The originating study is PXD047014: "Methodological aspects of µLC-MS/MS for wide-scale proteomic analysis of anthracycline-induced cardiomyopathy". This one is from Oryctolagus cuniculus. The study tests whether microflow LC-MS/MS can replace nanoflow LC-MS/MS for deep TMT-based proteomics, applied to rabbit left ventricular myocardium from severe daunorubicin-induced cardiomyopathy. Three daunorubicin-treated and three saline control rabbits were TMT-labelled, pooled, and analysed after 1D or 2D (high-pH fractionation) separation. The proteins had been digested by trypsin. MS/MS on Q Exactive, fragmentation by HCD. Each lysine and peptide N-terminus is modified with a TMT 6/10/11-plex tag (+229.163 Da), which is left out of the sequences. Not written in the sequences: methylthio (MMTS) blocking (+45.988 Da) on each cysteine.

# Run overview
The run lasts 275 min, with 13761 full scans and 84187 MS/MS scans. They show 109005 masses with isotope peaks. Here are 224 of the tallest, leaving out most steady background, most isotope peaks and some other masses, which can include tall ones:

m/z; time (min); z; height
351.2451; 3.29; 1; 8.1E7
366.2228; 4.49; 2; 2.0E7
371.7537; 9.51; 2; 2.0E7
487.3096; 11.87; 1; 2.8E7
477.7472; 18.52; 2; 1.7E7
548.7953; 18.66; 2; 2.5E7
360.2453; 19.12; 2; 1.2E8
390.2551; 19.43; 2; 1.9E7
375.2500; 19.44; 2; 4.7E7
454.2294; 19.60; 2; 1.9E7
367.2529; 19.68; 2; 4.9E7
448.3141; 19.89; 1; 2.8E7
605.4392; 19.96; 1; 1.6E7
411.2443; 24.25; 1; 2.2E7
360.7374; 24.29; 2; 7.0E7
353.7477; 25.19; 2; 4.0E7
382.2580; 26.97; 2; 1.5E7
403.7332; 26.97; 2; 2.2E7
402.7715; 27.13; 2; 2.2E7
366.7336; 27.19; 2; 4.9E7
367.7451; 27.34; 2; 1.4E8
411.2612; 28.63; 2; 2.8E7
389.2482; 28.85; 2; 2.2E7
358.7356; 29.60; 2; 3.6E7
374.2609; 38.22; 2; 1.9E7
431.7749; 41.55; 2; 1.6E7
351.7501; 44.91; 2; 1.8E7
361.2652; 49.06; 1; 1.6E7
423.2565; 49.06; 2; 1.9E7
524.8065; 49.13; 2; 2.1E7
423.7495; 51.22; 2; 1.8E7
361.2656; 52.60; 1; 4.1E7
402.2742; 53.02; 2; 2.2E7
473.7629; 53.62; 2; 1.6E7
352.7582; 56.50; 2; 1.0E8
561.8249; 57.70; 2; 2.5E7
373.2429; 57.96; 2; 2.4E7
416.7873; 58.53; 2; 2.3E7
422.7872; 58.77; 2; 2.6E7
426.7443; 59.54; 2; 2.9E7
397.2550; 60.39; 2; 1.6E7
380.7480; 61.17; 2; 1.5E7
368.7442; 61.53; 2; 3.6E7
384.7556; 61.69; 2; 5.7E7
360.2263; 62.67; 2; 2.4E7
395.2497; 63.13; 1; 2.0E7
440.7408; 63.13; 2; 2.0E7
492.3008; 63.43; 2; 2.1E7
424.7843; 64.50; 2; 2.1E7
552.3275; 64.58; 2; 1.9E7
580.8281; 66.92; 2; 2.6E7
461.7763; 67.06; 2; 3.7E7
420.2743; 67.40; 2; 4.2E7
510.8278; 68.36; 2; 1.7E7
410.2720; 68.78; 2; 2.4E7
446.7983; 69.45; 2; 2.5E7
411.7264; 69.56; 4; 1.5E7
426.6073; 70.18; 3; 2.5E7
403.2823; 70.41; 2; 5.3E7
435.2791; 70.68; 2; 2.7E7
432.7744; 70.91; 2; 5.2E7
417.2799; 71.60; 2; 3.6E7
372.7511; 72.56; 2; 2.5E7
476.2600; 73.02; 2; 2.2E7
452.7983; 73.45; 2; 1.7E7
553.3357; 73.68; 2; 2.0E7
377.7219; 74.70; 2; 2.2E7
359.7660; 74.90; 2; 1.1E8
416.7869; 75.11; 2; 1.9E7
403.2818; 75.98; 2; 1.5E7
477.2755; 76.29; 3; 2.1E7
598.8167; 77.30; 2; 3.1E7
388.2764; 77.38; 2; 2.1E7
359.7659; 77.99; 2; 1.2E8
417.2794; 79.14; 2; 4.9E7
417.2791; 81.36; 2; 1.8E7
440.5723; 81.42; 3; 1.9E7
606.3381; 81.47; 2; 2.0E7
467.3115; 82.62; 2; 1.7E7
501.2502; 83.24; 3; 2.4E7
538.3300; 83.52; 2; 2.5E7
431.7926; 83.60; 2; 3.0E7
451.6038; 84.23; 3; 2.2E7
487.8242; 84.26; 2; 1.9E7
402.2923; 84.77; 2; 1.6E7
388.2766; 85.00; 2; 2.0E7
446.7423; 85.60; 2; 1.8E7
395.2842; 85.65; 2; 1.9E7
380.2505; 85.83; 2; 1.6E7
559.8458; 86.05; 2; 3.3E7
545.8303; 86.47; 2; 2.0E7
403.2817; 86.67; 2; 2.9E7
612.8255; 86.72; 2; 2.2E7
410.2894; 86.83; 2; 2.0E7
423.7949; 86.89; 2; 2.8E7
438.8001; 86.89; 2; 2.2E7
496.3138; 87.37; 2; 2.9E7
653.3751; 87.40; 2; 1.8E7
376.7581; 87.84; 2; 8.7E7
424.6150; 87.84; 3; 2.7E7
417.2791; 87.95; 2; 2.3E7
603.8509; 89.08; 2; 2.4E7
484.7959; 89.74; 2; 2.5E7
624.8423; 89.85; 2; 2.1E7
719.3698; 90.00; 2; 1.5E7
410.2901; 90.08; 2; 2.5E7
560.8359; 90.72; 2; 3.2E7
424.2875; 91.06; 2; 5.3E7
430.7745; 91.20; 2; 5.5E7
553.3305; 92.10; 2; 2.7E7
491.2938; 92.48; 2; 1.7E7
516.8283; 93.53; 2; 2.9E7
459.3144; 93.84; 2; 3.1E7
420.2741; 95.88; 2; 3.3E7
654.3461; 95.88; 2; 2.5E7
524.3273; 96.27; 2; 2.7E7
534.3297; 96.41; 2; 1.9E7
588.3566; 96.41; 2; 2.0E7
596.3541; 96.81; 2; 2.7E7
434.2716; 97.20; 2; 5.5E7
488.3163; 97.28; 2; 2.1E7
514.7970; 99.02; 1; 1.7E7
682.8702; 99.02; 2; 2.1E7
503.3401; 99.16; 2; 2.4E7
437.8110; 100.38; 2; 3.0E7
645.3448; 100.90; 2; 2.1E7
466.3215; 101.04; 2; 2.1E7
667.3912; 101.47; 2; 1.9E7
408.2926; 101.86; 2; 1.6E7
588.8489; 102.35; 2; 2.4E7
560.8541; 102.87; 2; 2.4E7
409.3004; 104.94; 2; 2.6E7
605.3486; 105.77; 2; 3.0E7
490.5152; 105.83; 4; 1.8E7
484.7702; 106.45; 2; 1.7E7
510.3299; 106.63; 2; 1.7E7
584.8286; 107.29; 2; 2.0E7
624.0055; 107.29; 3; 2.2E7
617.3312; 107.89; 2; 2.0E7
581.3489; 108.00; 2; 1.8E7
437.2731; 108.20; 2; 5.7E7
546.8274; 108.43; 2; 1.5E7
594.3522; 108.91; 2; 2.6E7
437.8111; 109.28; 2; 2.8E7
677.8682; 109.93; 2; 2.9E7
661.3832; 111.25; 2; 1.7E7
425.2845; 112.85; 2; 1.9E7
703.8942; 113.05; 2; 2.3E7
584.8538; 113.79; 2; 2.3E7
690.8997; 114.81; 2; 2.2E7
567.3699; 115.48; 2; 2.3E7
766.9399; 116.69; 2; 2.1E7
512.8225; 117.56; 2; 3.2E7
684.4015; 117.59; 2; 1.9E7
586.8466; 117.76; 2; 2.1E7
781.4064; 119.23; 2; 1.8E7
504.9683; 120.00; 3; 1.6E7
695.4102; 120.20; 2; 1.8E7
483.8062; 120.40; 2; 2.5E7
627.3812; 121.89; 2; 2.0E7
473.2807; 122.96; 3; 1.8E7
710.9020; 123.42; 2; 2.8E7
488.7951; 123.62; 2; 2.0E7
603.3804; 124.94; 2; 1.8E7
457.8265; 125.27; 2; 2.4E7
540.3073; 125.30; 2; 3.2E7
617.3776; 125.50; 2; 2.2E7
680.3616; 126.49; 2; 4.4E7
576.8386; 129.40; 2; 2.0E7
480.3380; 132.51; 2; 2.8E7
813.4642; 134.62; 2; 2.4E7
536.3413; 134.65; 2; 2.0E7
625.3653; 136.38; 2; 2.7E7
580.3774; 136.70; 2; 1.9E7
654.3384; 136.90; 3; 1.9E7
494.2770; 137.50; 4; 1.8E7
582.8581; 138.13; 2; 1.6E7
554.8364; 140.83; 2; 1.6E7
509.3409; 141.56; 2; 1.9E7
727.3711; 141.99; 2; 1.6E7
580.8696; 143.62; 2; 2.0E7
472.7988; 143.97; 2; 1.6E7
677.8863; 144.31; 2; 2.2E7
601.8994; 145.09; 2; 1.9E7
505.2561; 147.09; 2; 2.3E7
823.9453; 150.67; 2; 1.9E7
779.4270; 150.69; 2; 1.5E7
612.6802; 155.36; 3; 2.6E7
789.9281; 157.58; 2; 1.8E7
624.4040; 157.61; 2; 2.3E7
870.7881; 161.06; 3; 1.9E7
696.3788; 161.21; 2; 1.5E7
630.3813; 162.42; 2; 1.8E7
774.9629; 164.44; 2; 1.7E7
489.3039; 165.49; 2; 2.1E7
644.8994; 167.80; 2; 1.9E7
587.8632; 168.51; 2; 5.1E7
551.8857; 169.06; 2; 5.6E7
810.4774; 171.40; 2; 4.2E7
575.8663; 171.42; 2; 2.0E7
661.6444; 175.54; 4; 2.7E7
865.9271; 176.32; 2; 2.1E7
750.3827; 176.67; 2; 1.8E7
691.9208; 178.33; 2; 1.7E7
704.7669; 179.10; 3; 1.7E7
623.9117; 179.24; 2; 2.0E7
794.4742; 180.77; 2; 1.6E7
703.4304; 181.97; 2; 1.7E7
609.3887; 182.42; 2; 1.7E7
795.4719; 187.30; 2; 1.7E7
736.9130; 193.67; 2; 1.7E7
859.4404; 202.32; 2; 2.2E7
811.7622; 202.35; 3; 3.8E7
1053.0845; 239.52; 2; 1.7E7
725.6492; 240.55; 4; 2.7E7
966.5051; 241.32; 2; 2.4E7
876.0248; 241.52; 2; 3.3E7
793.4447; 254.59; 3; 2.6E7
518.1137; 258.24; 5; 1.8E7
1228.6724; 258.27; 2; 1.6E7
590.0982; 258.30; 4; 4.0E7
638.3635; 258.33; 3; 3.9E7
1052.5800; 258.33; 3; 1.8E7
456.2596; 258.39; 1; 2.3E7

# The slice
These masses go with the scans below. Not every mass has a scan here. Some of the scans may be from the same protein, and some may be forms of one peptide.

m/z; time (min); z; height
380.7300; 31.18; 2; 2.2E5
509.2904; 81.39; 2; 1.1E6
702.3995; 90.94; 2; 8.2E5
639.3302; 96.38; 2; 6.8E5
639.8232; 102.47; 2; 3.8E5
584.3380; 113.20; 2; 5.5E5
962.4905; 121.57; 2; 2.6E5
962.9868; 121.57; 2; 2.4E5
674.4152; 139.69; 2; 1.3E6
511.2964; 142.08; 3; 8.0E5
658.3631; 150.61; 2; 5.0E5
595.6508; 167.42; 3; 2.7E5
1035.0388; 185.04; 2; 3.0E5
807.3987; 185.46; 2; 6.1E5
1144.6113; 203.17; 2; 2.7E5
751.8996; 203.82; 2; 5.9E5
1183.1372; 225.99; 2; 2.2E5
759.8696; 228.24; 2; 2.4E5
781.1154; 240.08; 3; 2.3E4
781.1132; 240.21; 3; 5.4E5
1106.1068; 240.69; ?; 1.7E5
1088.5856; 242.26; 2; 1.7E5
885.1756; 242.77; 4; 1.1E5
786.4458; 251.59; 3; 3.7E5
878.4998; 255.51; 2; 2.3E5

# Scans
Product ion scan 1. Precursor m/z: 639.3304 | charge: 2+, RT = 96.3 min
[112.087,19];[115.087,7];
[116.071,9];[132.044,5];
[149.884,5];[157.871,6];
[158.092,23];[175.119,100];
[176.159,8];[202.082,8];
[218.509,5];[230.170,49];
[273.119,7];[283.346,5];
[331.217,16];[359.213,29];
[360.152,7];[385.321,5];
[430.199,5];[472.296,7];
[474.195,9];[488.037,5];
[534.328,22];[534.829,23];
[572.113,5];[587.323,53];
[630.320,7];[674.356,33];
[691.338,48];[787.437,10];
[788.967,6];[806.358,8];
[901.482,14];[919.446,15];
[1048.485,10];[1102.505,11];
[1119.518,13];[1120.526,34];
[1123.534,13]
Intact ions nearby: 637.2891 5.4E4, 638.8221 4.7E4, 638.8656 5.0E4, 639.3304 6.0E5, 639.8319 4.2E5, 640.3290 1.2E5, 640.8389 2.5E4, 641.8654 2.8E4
Top hit: ELDSLNSDR
Confidence: 99%
Source protein: D-beta-hydroxybutyrate dehydrogenase, mitochondrial (BDH1, G1SZ23)
Explained peaks: 175.119 is y1 | 691.338 is y6 | 806.358 is y7 | 919.446 is y8 | 359.213 is b1 | 472.296 is b2 | 587.323 is b3 | 674.356 is b4 | 787.437 is b5 | 901.482 is b6 | 158.092 is y1-17 | 273.119 is y2-17 | 360.152 is y3-17 | 474.195 is y4-17 | 331.217 is a1 | 630.320 is p-18(2+) | 202.082 is internal-NS | 112.087 is Imm-R-17 | 230.170 is tag ion

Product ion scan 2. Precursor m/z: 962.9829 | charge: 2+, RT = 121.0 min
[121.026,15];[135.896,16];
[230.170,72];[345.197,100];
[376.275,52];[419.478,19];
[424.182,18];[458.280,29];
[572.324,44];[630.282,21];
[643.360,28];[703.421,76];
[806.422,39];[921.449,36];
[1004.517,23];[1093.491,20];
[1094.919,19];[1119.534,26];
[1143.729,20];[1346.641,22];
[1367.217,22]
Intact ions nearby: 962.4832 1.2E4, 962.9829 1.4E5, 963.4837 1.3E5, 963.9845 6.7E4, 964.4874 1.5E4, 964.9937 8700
Top hit: DINAYN(deam)GDEPTEK
Confidence: 99%
Source protein: Peroxiredoxin-6 (PRDX6, G1T8Z0)
Explained peaks: 376.275 is y1 | 703.421 is y4 | 1004.517 is y7 | 1119.534 is y8 | 345.197 is b1 | 458.280 is b2 | 572.324 is b3 | 643.360 is b4 | 806.422 is b5 | 921.449 is b6 | 1093.491 is b8 | 230.170 is tag ion

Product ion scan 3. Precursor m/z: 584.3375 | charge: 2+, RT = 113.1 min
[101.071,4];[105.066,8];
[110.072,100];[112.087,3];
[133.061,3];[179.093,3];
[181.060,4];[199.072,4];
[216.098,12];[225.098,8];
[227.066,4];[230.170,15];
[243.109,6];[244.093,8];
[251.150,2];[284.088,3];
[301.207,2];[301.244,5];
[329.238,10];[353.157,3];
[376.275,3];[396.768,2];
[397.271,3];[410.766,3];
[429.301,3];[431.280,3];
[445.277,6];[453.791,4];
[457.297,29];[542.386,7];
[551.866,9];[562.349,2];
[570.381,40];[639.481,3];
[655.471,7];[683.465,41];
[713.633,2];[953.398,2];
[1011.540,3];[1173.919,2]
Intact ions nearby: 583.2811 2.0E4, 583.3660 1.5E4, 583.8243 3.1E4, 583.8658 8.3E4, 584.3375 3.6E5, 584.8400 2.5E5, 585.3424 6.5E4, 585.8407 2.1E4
Top hit: no confident match

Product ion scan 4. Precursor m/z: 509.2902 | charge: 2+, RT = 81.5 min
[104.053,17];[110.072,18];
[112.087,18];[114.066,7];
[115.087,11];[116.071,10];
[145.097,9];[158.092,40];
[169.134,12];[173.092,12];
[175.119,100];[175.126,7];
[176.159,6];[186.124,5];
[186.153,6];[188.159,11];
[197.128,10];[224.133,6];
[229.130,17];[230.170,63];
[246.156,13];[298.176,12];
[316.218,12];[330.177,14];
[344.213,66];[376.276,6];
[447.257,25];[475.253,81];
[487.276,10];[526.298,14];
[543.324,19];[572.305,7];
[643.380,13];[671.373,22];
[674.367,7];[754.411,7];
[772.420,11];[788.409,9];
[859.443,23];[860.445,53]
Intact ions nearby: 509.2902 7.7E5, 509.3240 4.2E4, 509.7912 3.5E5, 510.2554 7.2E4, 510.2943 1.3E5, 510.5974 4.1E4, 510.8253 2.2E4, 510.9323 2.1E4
Top hit: NMPVTAR
Confidence: 99%
Source protein: Peroxiredoxin-6 (PRDX6, G1T8Z0)
Explained peaks: 175.119 is y1 | 246.156 is y2 | 543.324 is y5 | 674.367 is y6 | 344.213 is b1 | 475.253 is b2 | 572.305 is b3 | 671.373 is b4 | 772.420 is b5 | 158.092 is y1-17 | 229.130 is y2-17 | 330.177 is y3-17 | 526.298 is y5-17 | 754.411 is b5-18 | 316.218 is a1 | 447.257 is a2 | 643.380 is a4 | 145.097 is internal-TA-28 | 169.134 is internal-PV-28 | 173.092 is internal-TA | 197.128 is internal-PV | 298.176 is internal-PVT | 104.053 is Imm-M | 112.087 is Imm-R-17 | 230.170 is tag ion

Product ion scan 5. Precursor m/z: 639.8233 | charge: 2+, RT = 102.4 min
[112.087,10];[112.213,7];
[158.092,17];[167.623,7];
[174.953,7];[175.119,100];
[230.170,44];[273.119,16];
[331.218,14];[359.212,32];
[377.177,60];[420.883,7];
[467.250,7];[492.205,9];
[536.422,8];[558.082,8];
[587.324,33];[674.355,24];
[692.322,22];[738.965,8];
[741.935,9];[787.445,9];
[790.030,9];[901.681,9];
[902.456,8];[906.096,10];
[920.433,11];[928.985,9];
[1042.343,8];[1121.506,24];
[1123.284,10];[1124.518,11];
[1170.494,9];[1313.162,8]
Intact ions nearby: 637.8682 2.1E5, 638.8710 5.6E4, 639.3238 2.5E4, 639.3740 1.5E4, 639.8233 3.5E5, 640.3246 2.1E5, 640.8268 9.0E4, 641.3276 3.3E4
Against scan 1, this peptide measures about 0.99 Da heavier. Recurring here: that scan's b1, b3, b4, b5 and y1. Shifted by that mass: that scan's y6 to 692.322, y8 to 920.433.
Top hit: ELDSLN(deam)SDR
Confidence: 99%
Source protein: D-beta-hydroxybutyrate dehydrogenase, mitochondrial (BDH1, G1SZ23)
Explained peaks: 175.119 is y1 | 377.177 is y3 | 492.205 is y4 | 692.322 is y6 | 920.433 is y8 | 359.212 is b1 | 587.324 is b3 | 674.355 is b4 | 787.445 is b5 | 158.092 is y1-17 | 273.119 is y2-17 | 331.218 is a1 | 112.087 is Imm-R-17 | 230.170 is tag ion

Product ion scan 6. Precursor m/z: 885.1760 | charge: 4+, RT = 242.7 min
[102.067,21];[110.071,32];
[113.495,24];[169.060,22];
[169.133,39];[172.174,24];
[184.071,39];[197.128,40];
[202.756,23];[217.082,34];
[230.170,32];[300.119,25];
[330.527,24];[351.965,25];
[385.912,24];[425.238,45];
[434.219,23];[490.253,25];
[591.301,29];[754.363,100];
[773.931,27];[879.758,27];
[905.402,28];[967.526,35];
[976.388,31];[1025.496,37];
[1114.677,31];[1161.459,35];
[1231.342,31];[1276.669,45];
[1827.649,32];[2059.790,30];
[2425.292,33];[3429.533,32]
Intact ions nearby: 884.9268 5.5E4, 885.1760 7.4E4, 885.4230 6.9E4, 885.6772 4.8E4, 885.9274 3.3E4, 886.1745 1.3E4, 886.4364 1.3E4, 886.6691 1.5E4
Top hit: METYCNSGSTDTTPVIDAVTHALTAATPHTR at M+1
Confidence: 60%
Source protein: D-beta-hydroxybutyrate dehydrogenase, mitochondrial (BDH1, G1SZ23), if the peptide is right
Explained peaks: 967.526 is y9 | 1276.669 is y12 | 490.253 is b2 | 591.301 is b3 | 754.363 is b4 | 1161.459 is b8 | 425.238 is internal-PVID | 110.071 is Imm-H | 230.170 is tag ion

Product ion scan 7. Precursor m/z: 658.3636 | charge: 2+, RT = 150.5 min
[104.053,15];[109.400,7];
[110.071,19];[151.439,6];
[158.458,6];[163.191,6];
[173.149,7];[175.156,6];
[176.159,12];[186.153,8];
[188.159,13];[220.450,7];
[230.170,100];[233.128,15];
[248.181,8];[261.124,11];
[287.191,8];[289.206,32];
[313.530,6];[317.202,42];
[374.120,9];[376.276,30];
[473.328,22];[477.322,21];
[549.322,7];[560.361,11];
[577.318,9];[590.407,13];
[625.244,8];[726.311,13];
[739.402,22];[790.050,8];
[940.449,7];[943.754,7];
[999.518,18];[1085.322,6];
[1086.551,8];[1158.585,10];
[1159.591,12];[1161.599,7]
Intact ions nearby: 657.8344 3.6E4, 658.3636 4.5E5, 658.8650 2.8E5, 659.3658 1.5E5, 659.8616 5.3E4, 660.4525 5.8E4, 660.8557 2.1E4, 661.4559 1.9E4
Top hit: SPYCITK
Confidence: 98%
Source protein: D-beta-hydroxybutyrate dehydrogenase, mitochondrial (BDH1, G1SZ23)
Explained peaks: 376.276 is y1 | 477.322 is y2 | 590.407 is y3 | 739.402 is y4 | 999.518 is y6 | 317.202 is b1 | 577.318 is b3 | 726.311 is b4 | 940.449 is b6 | 289.206 is a1 | 549.322 is a3 | 230.170 is tag ion

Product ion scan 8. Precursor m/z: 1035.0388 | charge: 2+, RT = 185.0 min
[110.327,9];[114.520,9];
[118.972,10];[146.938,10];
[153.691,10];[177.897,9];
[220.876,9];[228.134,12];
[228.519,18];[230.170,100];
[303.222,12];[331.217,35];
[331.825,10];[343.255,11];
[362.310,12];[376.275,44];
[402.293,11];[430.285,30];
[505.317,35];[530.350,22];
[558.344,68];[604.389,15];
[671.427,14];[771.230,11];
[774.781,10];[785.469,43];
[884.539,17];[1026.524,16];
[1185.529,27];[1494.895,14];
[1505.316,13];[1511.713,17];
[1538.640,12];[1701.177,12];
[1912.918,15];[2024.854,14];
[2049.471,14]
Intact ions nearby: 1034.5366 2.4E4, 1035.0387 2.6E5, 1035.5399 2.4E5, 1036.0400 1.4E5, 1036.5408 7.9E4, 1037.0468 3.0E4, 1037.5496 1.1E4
Top hit: TVQLNVCSSEEVEK
Confidence: 99%
Source protein: D-beta-hydroxybutyrate dehydrogenase, mitochondrial (BDH1, G1SZ23)
Explained peaks: 376.275 is y1 | 505.317 is y2 | 604.389 is y3 | 1185.529 is y8 | 1511.713 is y11 | 331.217 is b1 | 430.285 is b2 | 558.344 is b3 | 671.427 is b4 | 785.469 is b5 | 884.539 is b6 | 303.222 is a1 | 402.293 is a2 | 530.350 is a3 | 1026.524 is p-17(2+) | 228.134 is internal-VQ | 230.170 is tag ion

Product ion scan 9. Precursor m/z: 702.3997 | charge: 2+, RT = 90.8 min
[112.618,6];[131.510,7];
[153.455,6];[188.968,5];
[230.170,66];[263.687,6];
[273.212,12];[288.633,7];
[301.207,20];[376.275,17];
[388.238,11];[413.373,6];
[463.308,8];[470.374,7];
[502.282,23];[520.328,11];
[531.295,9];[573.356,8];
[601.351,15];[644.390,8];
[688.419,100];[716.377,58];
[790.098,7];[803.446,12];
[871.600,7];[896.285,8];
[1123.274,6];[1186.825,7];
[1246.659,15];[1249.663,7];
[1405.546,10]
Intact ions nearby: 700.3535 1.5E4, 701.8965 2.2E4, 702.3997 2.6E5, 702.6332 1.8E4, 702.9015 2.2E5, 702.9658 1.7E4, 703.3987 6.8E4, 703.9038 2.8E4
Top hit: ASNVDPAGSK
Confidence: 99%
Source protein: D-beta-hydroxybutyrate dehydrogenase, mitochondrial (BDH1, G1SZ23)
Explained peaks: 376.275 is y1 | 463.308 is y2 | 520.328 is y3 | 688.419 is y5 | 803.446 is y6 | 301.207 is b1 | 388.238 is b2 | 502.282 is b3 | 601.351 is b4 | 716.377 is b5 | 573.356 is y4-18 | 273.212 is a1 | 230.170 is tag ion

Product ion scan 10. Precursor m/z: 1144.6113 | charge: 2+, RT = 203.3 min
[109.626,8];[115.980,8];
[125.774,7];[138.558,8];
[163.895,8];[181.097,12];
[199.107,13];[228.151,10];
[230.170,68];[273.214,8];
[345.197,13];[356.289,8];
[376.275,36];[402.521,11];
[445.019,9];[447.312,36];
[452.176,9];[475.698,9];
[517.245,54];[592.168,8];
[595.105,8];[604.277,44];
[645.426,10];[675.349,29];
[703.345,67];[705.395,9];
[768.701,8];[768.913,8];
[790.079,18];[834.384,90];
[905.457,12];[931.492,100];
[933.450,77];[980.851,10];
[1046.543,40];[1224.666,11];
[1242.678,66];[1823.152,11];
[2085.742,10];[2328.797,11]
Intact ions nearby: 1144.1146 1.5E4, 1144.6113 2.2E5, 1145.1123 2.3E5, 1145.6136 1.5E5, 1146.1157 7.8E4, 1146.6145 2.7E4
Top hit: DGDSVMVLPTIPEEEAK
Confidence: 99%
Source protein: Peroxiredoxin-6 (PRDX6, G1T8Z0)
Explained peaks: 376.275 is y1 | 447.312 is y2 | 705.395 is y4 | 931.492 is y6 | 1242.678 is y9 | 345.197 is b1 | 517.245 is b3 | 604.277 is b4 | 703.345 is b5 | 834.384 is b6 | 933.450 is b7 | 1046.543 is b8 | 1224.666 is y9-18 | 675.349 is a5 | 905.457 is a7 | 181.097 is internal-PT-18 | 199.107 is internal-PT | 230.170 is tag ion

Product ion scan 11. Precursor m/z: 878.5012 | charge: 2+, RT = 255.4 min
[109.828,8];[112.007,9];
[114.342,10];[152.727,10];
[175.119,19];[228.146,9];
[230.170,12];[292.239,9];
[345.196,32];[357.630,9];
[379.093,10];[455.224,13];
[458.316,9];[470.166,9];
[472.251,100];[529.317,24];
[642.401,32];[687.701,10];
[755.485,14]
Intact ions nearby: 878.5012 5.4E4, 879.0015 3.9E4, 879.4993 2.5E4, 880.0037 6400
Top hit: DLAILLGMLDPAER
Confidence: 90%
Source protein: Peroxiredoxin-6 (PRDX6, G1T8Z0)
Explained peaks: 175.119 is y1 | 472.251 is y4 | 345.196 is b1 | 529.317 is b3 | 642.401 is b4 | 755.485 is b5 | 455.224 is y4-17 | 230.170 is tag ion

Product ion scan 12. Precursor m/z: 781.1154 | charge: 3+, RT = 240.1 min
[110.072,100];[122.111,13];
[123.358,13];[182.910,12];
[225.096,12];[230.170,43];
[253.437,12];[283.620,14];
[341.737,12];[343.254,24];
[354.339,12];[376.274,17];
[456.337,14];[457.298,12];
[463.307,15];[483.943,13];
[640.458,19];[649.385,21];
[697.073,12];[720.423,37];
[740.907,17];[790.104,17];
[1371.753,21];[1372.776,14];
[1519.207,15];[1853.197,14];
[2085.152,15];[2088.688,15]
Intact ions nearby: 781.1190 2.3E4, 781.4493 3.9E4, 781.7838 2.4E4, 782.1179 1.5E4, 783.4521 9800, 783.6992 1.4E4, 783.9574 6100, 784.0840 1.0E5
Top hit: LIALSVDSVEDHLAWSK
Confidence: 99%
Source protein: Peroxiredoxin-6 (PRDX6, G1T8Z0)
Explained peaks: 376.274 is y1 | 463.307 is y2 | 649.385 is y3 | 720.423 is y4 | 343.254 is b1 | 456.337 is b2 | 640.458 is b4 | 1371.753 is b11 | 110.072 is Imm-H | 230.170 is tag ion

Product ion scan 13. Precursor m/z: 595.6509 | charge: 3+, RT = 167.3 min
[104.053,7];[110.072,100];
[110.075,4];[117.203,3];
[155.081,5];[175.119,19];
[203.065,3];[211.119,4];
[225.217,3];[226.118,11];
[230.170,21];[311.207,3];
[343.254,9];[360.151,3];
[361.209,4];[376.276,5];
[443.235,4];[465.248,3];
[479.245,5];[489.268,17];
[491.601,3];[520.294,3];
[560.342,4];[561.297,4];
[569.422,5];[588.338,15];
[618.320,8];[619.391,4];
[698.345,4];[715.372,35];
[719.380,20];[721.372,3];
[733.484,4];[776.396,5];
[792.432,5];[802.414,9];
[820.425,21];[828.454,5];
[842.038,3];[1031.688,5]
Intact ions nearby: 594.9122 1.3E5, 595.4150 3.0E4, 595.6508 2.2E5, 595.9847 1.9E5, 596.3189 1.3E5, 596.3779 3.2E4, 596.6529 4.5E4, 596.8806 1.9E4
Top hit: MQVMTHLPGAISDR
Confidence: 99%
Source protein: D-beta-hydroxybutyrate dehydrogenase, mitochondrial (BDH1, G1SZ23)
Explained peaks: 175.119 is y1 | 561.297 is y5 | 618.320 is y6 | 715.372 is y7 | 828.454 is y8 | 361.209 is b1 | 489.268 is b2 | 588.338 is b3 | 719.380 is b4 | 820.425 is b5 | 479.245 is b6(2+) | 360.151 is y3-17 | 698.345 is y7-17 | 802.414 is b5-18 | 560.342 is a3 | 792.432 is a5 | 155.081 is internal-PG | 203.065 is internal-SD | 226.118 is internal-PGA | 104.053 is Imm-M | 110.072 is Imm-H | 230.170 is tag ion

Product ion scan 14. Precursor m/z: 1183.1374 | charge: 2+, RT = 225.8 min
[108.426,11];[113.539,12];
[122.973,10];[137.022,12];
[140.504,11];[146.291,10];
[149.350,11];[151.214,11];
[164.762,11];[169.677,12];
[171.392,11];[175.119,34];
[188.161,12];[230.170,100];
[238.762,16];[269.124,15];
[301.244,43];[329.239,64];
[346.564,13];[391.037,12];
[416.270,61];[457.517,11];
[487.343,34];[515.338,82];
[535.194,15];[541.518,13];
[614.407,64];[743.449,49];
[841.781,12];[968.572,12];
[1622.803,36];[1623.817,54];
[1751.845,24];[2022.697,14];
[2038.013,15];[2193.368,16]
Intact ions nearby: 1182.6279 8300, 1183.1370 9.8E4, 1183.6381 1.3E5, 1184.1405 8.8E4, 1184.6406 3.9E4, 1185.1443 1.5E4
Top hit: VSVVEPGNFIAATSLYSPER
Confidence: 90%
Source protein: D-beta-hydroxybutyrate dehydrogenase, mitochondrial (BDH1, G1SZ23)
Explained peaks: 175.119 is y1 | 1622.803 is y15 | 1751.845 is y16 | 329.239 is b1 | 416.270 is b2 | 515.338 is b3 | 614.407 is b4 | 743.449 is b5 | 301.244 is a1 | 487.343 is a3 | 269.124 is internal-PGN | 230.170 is tag ion | 1623.817 is y15+i

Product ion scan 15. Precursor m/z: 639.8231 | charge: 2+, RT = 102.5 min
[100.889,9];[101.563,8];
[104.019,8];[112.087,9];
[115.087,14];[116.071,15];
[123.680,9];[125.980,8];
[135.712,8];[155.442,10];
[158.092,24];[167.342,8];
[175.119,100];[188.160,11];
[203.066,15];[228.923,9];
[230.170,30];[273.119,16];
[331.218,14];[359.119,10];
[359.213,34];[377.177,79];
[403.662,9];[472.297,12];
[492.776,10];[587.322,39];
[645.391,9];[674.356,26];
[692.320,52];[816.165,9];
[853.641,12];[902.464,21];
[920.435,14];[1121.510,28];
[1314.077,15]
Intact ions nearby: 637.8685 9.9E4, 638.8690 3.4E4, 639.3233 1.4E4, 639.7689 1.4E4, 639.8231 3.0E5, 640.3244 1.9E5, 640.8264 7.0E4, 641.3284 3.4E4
The same precursor as scan 5 and at about the same time. Shared peaks include that scan's b1, b3, b4, y1, y3, y6 and y8.
Top hit: ELDSLN(deam)SDR
Confidence: 99%
Source protein: D-beta-hydroxybutyrate dehydrogenase, mitochondrial (BDH1, G1SZ23)
Explained peaks: 175.119 is y1 | 377.177 is y3 | 692.320 is y6 | 920.435 is y8 | 359.213 is b1 | 472.297 is b2 | 587.322 is b3 | 674.356 is b4 | 902.464 is b6 | 158.092 is y1-17 | 273.119 is y2-17 | 331.218 is a1 | 203.066 is internal-DS | 112.087 is Imm-R-17 | 230.170 is tag ion

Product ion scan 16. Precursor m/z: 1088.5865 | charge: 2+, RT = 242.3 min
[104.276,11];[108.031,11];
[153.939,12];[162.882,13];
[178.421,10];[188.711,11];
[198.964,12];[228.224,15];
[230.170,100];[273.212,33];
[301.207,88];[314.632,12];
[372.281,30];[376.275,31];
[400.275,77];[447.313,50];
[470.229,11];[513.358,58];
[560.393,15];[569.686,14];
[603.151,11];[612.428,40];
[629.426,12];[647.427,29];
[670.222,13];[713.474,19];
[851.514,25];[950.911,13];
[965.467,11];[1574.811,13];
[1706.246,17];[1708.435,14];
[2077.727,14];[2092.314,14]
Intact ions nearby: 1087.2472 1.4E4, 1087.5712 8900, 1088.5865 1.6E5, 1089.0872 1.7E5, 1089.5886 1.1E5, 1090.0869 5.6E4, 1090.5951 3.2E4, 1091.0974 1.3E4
Top hit: AVLVTGCDSGFGFSLAK
Confidence: 99%
Source protein: D-beta-hydroxybutyrate dehydrogenase, mitochondrial (BDH1, G1SZ23)
Explained peaks: 376.275 is y1 | 447.313 is y2 | 560.393 is y3 | 647.427 is y4 | 851.514 is y6 | 301.207 is b1 | 400.275 is b2 | 513.358 is b3 | 612.428 is b4 | 713.474 is b5 | 273.212 is a1 | 372.281 is a2 | 230.170 is tag ion

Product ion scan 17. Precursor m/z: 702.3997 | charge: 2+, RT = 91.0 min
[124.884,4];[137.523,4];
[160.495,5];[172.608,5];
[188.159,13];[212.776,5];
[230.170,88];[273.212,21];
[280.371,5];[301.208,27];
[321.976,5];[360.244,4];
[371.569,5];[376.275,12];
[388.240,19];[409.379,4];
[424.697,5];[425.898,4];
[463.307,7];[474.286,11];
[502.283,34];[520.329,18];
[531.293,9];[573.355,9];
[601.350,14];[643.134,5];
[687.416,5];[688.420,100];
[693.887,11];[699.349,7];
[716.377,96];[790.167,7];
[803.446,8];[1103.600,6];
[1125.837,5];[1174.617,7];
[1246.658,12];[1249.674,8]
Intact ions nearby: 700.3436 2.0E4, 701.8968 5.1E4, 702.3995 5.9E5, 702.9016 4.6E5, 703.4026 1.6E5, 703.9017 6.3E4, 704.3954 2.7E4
Same precursor as scan 9 and at about the same time. Recurring here: scan 9's b3, b4, b5, y1, y2, y3, y5 and y6.
Top hit: ASNVDPAGSK
Confidence: 99%
Source protein: D-beta-hydroxybutyrate dehydrogenase, mitochondrial (BDH1, G1SZ23)
Explained peaks: 376.275 is y1 | 463.307 is y2 | 520.329 is y3 | 688.420 is y5 | 803.446 is y6 | 1103.600 is y9 | 301.208 is b1 | 388.240 is b2 | 502.283 is b3 | 601.350 is b4 | 716.377 is b5 | 573.355 is y4-18 | 699.349 is b5-17 | 273.212 is a1 | 360.244 is a2 | 474.286 is a3 | 693.887 is p-17(2+) | 230.170 is tag ion

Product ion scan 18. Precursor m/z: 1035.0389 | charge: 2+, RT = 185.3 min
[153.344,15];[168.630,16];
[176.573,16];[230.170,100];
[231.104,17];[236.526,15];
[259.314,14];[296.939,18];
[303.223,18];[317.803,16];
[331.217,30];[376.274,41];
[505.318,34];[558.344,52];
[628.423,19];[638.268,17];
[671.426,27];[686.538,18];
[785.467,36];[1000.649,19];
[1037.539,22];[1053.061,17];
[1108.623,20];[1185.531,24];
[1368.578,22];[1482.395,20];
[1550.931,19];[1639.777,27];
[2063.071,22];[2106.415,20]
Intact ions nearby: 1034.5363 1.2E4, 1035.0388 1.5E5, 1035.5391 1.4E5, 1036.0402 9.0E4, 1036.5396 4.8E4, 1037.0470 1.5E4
Same precursor as scan 8 and at about the same time. The peaks in common include scan 8's b1, b3, b4, b5, y1, y2 and y8.
Top hit: TVQLNVCSSEEVEK
Confidence: 99%
Source protein: D-beta-hydroxybutyrate dehydrogenase, mitochondrial (BDH1, G1SZ23)
Explained peaks: 376.274 is y1 | 505.318 is y2 | 1185.531 is y8 | 1639.777 is y12 | 331.217 is b1 | 558.344 is b3 | 671.426 is b4 | 785.467 is b5 | 303.223 is a1 | 230.170 is tag ion

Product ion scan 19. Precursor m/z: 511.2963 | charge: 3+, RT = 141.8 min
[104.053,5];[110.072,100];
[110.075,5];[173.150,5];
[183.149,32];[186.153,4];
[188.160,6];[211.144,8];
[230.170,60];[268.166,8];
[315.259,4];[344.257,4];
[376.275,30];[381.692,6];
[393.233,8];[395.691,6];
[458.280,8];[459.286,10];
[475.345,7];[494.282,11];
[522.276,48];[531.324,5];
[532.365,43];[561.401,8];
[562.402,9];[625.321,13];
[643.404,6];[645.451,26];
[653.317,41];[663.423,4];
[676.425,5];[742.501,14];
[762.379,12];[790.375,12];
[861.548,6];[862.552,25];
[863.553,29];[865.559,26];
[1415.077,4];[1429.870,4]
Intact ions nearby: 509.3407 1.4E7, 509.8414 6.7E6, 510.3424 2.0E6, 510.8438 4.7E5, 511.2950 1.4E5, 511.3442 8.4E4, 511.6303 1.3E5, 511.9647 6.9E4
Top hit: YEMHPLGVK
Confidence: 99%
Source protein: D-beta-hydroxybutyrate dehydrogenase, mitochondrial (BDH1, G1SZ23)
Explained peaks: 376.275 is y1 | 475.345 is y2 | 532.365 is y3 | 645.451 is y4 | 742.501 is y5 | 393.233 is b1 | 522.276 is b2 | 653.317 is b3 | 790.375 is b4 | 395.691 is b4(2+) | 494.282 is a2 | 625.321 is a3 | 762.379 is a4 | 183.149 is internal-PL-28 | 211.144 is internal-PL | 268.166 is internal-PLG | 104.053 is Imm-M | 110.072 is Imm-H | 230.170 is tag ion

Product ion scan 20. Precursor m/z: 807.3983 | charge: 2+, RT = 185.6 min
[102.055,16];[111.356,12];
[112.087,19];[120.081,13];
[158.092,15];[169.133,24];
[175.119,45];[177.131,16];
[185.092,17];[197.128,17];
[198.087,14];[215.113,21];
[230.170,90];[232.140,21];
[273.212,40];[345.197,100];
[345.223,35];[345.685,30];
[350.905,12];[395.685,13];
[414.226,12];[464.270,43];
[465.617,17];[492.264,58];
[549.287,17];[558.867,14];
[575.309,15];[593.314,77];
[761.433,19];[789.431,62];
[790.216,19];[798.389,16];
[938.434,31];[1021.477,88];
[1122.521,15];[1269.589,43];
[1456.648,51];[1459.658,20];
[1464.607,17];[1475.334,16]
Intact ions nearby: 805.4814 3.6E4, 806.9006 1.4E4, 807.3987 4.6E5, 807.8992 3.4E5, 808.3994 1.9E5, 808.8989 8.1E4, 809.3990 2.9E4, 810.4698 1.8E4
Top hit: DFTPVCTTELGR
Confidence: 99%
Source protein: Peroxiredoxin-6 (PRDX6, G1T8Z0)
Explained peaks: 175.119 is y1 | 232.140 is y2 | 345.223 is y3 | 575.309 is y5 | 1021.477 is y9 | 1122.521 is y10 | 345.197 is b1 | 492.264 is b2 | 593.314 is b3 | 789.431 is b5 | 938.434 is b6 | 158.092 is y1-17 | 215.113 is y2-17 | 464.270 is a2 | 761.433 is a5 | 798.389 is p-18(2+) | 169.133 is internal-PV-28 | 197.128 is internal-PV | 102.055 is Imm-E | 112.087 is Imm-R-17 | 120.081 is Imm-F | 230.170 is tag ion

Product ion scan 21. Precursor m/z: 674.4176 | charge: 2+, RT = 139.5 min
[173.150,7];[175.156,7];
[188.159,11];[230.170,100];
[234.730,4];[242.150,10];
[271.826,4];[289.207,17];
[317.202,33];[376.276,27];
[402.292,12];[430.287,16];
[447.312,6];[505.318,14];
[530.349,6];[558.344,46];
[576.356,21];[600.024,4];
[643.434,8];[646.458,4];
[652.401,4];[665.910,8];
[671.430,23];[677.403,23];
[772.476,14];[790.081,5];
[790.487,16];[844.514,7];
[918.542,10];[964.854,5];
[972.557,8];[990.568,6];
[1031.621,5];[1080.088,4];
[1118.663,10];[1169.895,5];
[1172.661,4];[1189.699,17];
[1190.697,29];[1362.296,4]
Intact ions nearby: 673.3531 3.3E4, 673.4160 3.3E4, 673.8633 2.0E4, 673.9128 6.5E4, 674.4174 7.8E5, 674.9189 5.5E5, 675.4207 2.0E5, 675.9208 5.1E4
Top hit: SLQLTAEK
Confidence: 99%
Source protein: Peroxiredoxin-6 (PRDX6, G1T8Z0)
Explained peaks: 376.276 is y1 | 505.318 is y2 | 576.356 is y3 | 677.403 is y4 | 790.487 is y5 | 918.542 is y6 | 1031.621 is y7 | 317.202 is b1 | 430.287 is b2 | 558.344 is b3 | 671.430 is b4 | 772.476 is b5 | 972.557 is b7 | 289.207 is a1 | 402.292 is a2 | 530.349 is a3 | 643.434 is a4 | 242.150 is internal-LQ | 230.170 is tag ion

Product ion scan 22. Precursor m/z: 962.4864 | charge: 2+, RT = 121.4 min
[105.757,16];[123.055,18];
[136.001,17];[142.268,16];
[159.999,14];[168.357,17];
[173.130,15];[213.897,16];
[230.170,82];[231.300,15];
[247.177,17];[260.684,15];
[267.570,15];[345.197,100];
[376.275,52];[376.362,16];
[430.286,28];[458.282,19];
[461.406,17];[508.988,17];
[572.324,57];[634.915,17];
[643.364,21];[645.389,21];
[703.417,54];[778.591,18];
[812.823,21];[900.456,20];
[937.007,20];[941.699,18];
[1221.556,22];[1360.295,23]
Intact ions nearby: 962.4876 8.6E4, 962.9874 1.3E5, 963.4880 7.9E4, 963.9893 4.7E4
Relative to scan 2, this peptide measures about 0.99 Da lighter. Recurring here: scan 2's b1, b2, b3, b4, y1 and y4.
Top hit: DINAYNGDEPTEK
Confidence: 98%
Source protein: Peroxiredoxin-6 (PRDX6, G1T8Z0)
Explained peaks: 376.275 is y1 | 703.417 is y4 | 345.197 is b1 | 458.282 is b2 | 572.324 is b3 | 643.364 is b4 | 1221.556 is b9 | 430.286 is a2 | 230.170 is tag ion

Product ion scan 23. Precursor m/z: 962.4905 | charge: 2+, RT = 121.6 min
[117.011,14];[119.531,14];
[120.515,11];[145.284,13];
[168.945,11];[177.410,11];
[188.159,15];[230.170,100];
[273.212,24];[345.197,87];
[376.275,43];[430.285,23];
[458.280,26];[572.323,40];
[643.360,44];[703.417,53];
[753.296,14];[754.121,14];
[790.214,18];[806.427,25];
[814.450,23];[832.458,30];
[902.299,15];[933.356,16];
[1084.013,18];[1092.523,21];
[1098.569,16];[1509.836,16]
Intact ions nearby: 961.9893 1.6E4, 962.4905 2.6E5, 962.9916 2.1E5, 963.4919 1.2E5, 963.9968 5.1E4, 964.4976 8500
The same precursor as scan 22 and at about the same time. Shared peaks include scan 22's b1, b2, b3, b4, y1 and y4.
Top hit: DINAYNGDEPTEK
Confidence: 99%
Source protein: Peroxiredoxin-6 (PRDX6, G1T8Z0)
Explained peaks: 376.275 is y1 | 703.417 is y4 | 832.458 is y5 | 345.197 is b1 | 458.280 is b2 | 572.323 is b3 | 643.360 is b4 | 806.427 is b5 | 1092.523 is b8 | 814.450 is y5-18 | 430.285 is a2 | 230.170 is tag ion

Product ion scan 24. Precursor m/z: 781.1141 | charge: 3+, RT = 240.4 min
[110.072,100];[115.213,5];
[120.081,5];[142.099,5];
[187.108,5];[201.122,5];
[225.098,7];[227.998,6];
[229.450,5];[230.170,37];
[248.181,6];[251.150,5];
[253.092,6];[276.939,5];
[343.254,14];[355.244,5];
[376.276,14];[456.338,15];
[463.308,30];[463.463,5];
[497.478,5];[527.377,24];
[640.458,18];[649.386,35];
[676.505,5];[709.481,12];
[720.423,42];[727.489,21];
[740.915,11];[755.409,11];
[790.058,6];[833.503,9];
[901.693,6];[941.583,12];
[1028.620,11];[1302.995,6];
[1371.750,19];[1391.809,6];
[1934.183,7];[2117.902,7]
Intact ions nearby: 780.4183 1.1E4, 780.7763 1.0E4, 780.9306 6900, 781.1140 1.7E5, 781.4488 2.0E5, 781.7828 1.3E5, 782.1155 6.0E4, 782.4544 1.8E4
Same precursor as scan 12 and at about the same time. Shared peaks include scan 12's b1, b2, b4, b11, y1, y2, y3 and y4.
Top hit: LIALSVDSVEDHLAWSK
Confidence: 99%
Source protein: Peroxiredoxin-6 (PRDX6, G1T8Z0)
Explained peaks: 376.276 is y1 | 463.308 is y2 | 649.386 is y3 | 720.423 is y4 | 833.503 is y5 | 343.254 is b1 | 456.338 is b2 | 527.377 is b3 | 640.458 is b4 | 727.489 is b5 | 941.583 is b7 | 1028.620 is b8 | 1371.750 is b11 | 709.481 is b5-18 | 187.108 is internal-SV | 201.122 is internal-LS | 225.098 is internal-DH-28 | 251.150 is internal-HL | 253.092 is internal-DH | 110.072 is Imm-H | 230.170 is tag ion

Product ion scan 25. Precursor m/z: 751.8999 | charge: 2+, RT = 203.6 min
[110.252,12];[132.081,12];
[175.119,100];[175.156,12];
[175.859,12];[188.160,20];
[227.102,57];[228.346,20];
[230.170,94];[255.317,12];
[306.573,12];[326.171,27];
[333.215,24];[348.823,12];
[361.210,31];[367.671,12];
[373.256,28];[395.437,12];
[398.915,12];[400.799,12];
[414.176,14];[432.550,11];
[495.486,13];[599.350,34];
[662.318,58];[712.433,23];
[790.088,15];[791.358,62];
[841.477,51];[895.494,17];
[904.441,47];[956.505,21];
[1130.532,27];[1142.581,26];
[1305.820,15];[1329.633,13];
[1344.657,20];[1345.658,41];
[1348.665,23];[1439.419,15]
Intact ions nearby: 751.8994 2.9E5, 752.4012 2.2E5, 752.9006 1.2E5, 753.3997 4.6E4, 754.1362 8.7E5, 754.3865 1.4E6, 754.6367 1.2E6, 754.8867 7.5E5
Top hit: MWDELPEVVR
Confidence: 99%
Source protein: D-beta-hydroxybutyrate dehydrogenase, mitochondrial (BDH1, G1SZ23)
Explained peaks: 175.119 is y1 | 373.256 is y3 | 599.350 is y5 | 712.433 is y6 | 841.477 is y7 | 956.505 is y8 | 1142.581 is y9 | 361.210 is b1 | 662.318 is b3 | 791.358 is b4 | 904.441 is b5 | 1130.532 is b7 | 333.215 is a1 | 227.102 is internal-PE | 326.171 is internal-PEV | 230.170 is tag ion

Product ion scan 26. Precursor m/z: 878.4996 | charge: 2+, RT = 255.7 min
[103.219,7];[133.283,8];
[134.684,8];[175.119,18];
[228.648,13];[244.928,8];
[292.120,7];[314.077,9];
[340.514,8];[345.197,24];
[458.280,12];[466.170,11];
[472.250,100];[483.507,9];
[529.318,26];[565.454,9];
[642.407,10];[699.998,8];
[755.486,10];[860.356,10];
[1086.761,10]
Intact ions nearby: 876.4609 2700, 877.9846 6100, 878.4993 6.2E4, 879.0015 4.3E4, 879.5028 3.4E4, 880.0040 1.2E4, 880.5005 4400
The same precursor as scan 11 and at about the same time. The peaks in common include scan 11's b1, b3, b4, b5, y1 and y4.
Top hit: DLAILLGMLDPAER
Confidence: 99%
Source protein: Peroxiredoxin-6 (PRDX6, G1T8Z0)
Explained peaks: 175.119 is y1 | 472.250 is y4 | 345.197 is b1 | 458.280 is b2 | 529.318 is b3 | 642.407 is b4 | 755.486 is b5

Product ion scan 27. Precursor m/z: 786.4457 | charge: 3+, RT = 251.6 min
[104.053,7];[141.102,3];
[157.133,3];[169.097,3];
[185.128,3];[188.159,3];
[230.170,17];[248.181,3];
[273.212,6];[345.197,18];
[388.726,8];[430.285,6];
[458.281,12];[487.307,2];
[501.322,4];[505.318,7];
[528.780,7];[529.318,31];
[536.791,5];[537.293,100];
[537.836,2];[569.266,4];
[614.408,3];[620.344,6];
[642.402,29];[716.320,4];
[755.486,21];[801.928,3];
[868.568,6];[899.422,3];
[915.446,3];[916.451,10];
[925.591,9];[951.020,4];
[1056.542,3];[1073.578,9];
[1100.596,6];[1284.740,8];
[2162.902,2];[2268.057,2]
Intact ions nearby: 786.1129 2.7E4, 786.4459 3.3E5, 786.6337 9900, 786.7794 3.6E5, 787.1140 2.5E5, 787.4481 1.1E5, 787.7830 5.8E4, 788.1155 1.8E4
Compared with scan 11, the neutral mass is about 601.33 Da heavier. The peaks in common include that scan's b1, b3, b4 and b5. Shifted by that mass: scan 11's y4 to 1073.578 (y7 here).
Top hit: DLAILLGMLDPAERDEK
Confidence: 99%
Source protein: Peroxiredoxin-6 (PRDX6, G1T8Z0)
Explained peaks: 505.318 is y2 | 620.344 is y3 | 388.726 is y4(2+) | 1073.578 is y7 | 537.293 is y7(2+) | 801.928 is y12(2+) | 345.197 is b1 | 458.281 is b2 | 529.318 is b3 | 642.402 is b4 | 755.486 is b5 | 868.568 is b6 | 925.591 is b7 | 1284.740 is b10 | 487.307 is y2-18 | 1056.542 is y7-17 | 528.780 is y7-17(2+) | 430.285 is a2 | 501.322 is a3 | 614.408 is a4 | 141.102 is internal-PA-28 | 157.133 is internal-LA-28 | 169.097 is internal-PA | 185.128 is internal-LA | 569.266 is internal-PAERD | 104.053 is Imm-M | 230.170 is tag ion

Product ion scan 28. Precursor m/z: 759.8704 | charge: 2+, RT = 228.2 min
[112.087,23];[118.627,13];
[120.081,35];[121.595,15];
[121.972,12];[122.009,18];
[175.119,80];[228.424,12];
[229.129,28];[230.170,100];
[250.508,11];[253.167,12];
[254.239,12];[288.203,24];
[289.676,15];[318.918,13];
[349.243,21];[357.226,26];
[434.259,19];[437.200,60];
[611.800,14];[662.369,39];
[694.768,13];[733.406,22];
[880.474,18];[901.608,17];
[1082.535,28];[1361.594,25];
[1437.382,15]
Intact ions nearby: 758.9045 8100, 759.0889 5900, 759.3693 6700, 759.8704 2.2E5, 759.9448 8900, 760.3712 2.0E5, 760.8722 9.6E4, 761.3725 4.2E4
Top hit: FGVEAFSDCLR
Confidence: 99%
Source protein: D-beta-hydroxybutyrate dehydrogenase, mitochondrial (BDH1, G1SZ23)
Explained peaks: 175.119 is y1 | 288.203 is y2 | 437.200 is y3 | 434.259 is b2 | 662.369 is b4 | 733.406 is b5 | 880.474 is b6 | 1082.535 is b8 | 349.243 is a1 | 112.087 is Imm-R-17 | 120.081 is Imm-F | 230.170 is tag ion

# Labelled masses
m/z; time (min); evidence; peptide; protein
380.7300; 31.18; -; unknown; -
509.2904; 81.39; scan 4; NMPVTAR; PRDX6
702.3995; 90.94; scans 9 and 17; ASNVDPAGSK; BDH1
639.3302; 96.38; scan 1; ELDSLNSDR; BDH1
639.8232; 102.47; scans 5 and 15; ELDSLN(deam)SDR; BDH1
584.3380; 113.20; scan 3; unknown; -
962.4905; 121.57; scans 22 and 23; DINAYNGDEPTEK; PRDX6
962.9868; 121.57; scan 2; DINAYN(deam)GDEPTEK; PRDX6
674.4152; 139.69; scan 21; SLQLTAEK; PRDX6
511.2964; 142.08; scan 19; YEMHPLGVK; BDH1
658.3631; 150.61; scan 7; SPYCITK; BDH1
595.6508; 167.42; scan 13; MQVMTHLPGAISDR; BDH1
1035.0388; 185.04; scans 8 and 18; TVQLNVCSSEEVEK; BDH1
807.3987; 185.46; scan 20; DFTPVCTTELGR; PRDX6
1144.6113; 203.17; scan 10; DGDSVMVLPTIPEEEAK; PRDX6
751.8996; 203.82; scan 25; MWDELPEVVR; BDH1
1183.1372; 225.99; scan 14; VSVVEPGNFIAATSLYSPER; BDH1
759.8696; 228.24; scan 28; FGVEAFSDCLR; BDH1
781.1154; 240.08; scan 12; LIALSVDSVEDHLAWSK; PRDX6
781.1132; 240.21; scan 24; LIALSVDSVEDHLAWSK; PRDX6
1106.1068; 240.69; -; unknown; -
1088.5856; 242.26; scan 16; AVLVTGCDSGFGFSLAK; BDH1
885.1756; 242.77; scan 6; METYCNSGSTDTTPVIDAVTHALTAATPHTR at M+1 (uncertain); BDH1, if the peptide is right
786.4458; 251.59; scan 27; DLAILLGMLDPAERDEK; PRDX6
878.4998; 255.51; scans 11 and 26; DLAILLGMLDPAER; PRDX6

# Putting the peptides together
- Scans 1, 5, 7, 8, 9, 13, 14, 15, 16, 17, 18, 19, 25 and 28: 10 peptides of D-beta-hydroxybutyrate dehydrogenase, mitochondrial (BDH1, G1SZ23). These scans cover residues 47-73, 98-106, 109-122, 204-250, 258-267 and 324-337 of its 341 residues. Scan 6 may belong here too.
- Scans 2, 4, 10, 11, 12, 20, 21, 22, 23, 24, 26 and 27: 8 peptides of Peroxiredoxin-6 (PRDX6, G1T8Z0). These scans cover residues 42-53, 68-97, 109-132, 166-173 and 183-199 of its 224 residues.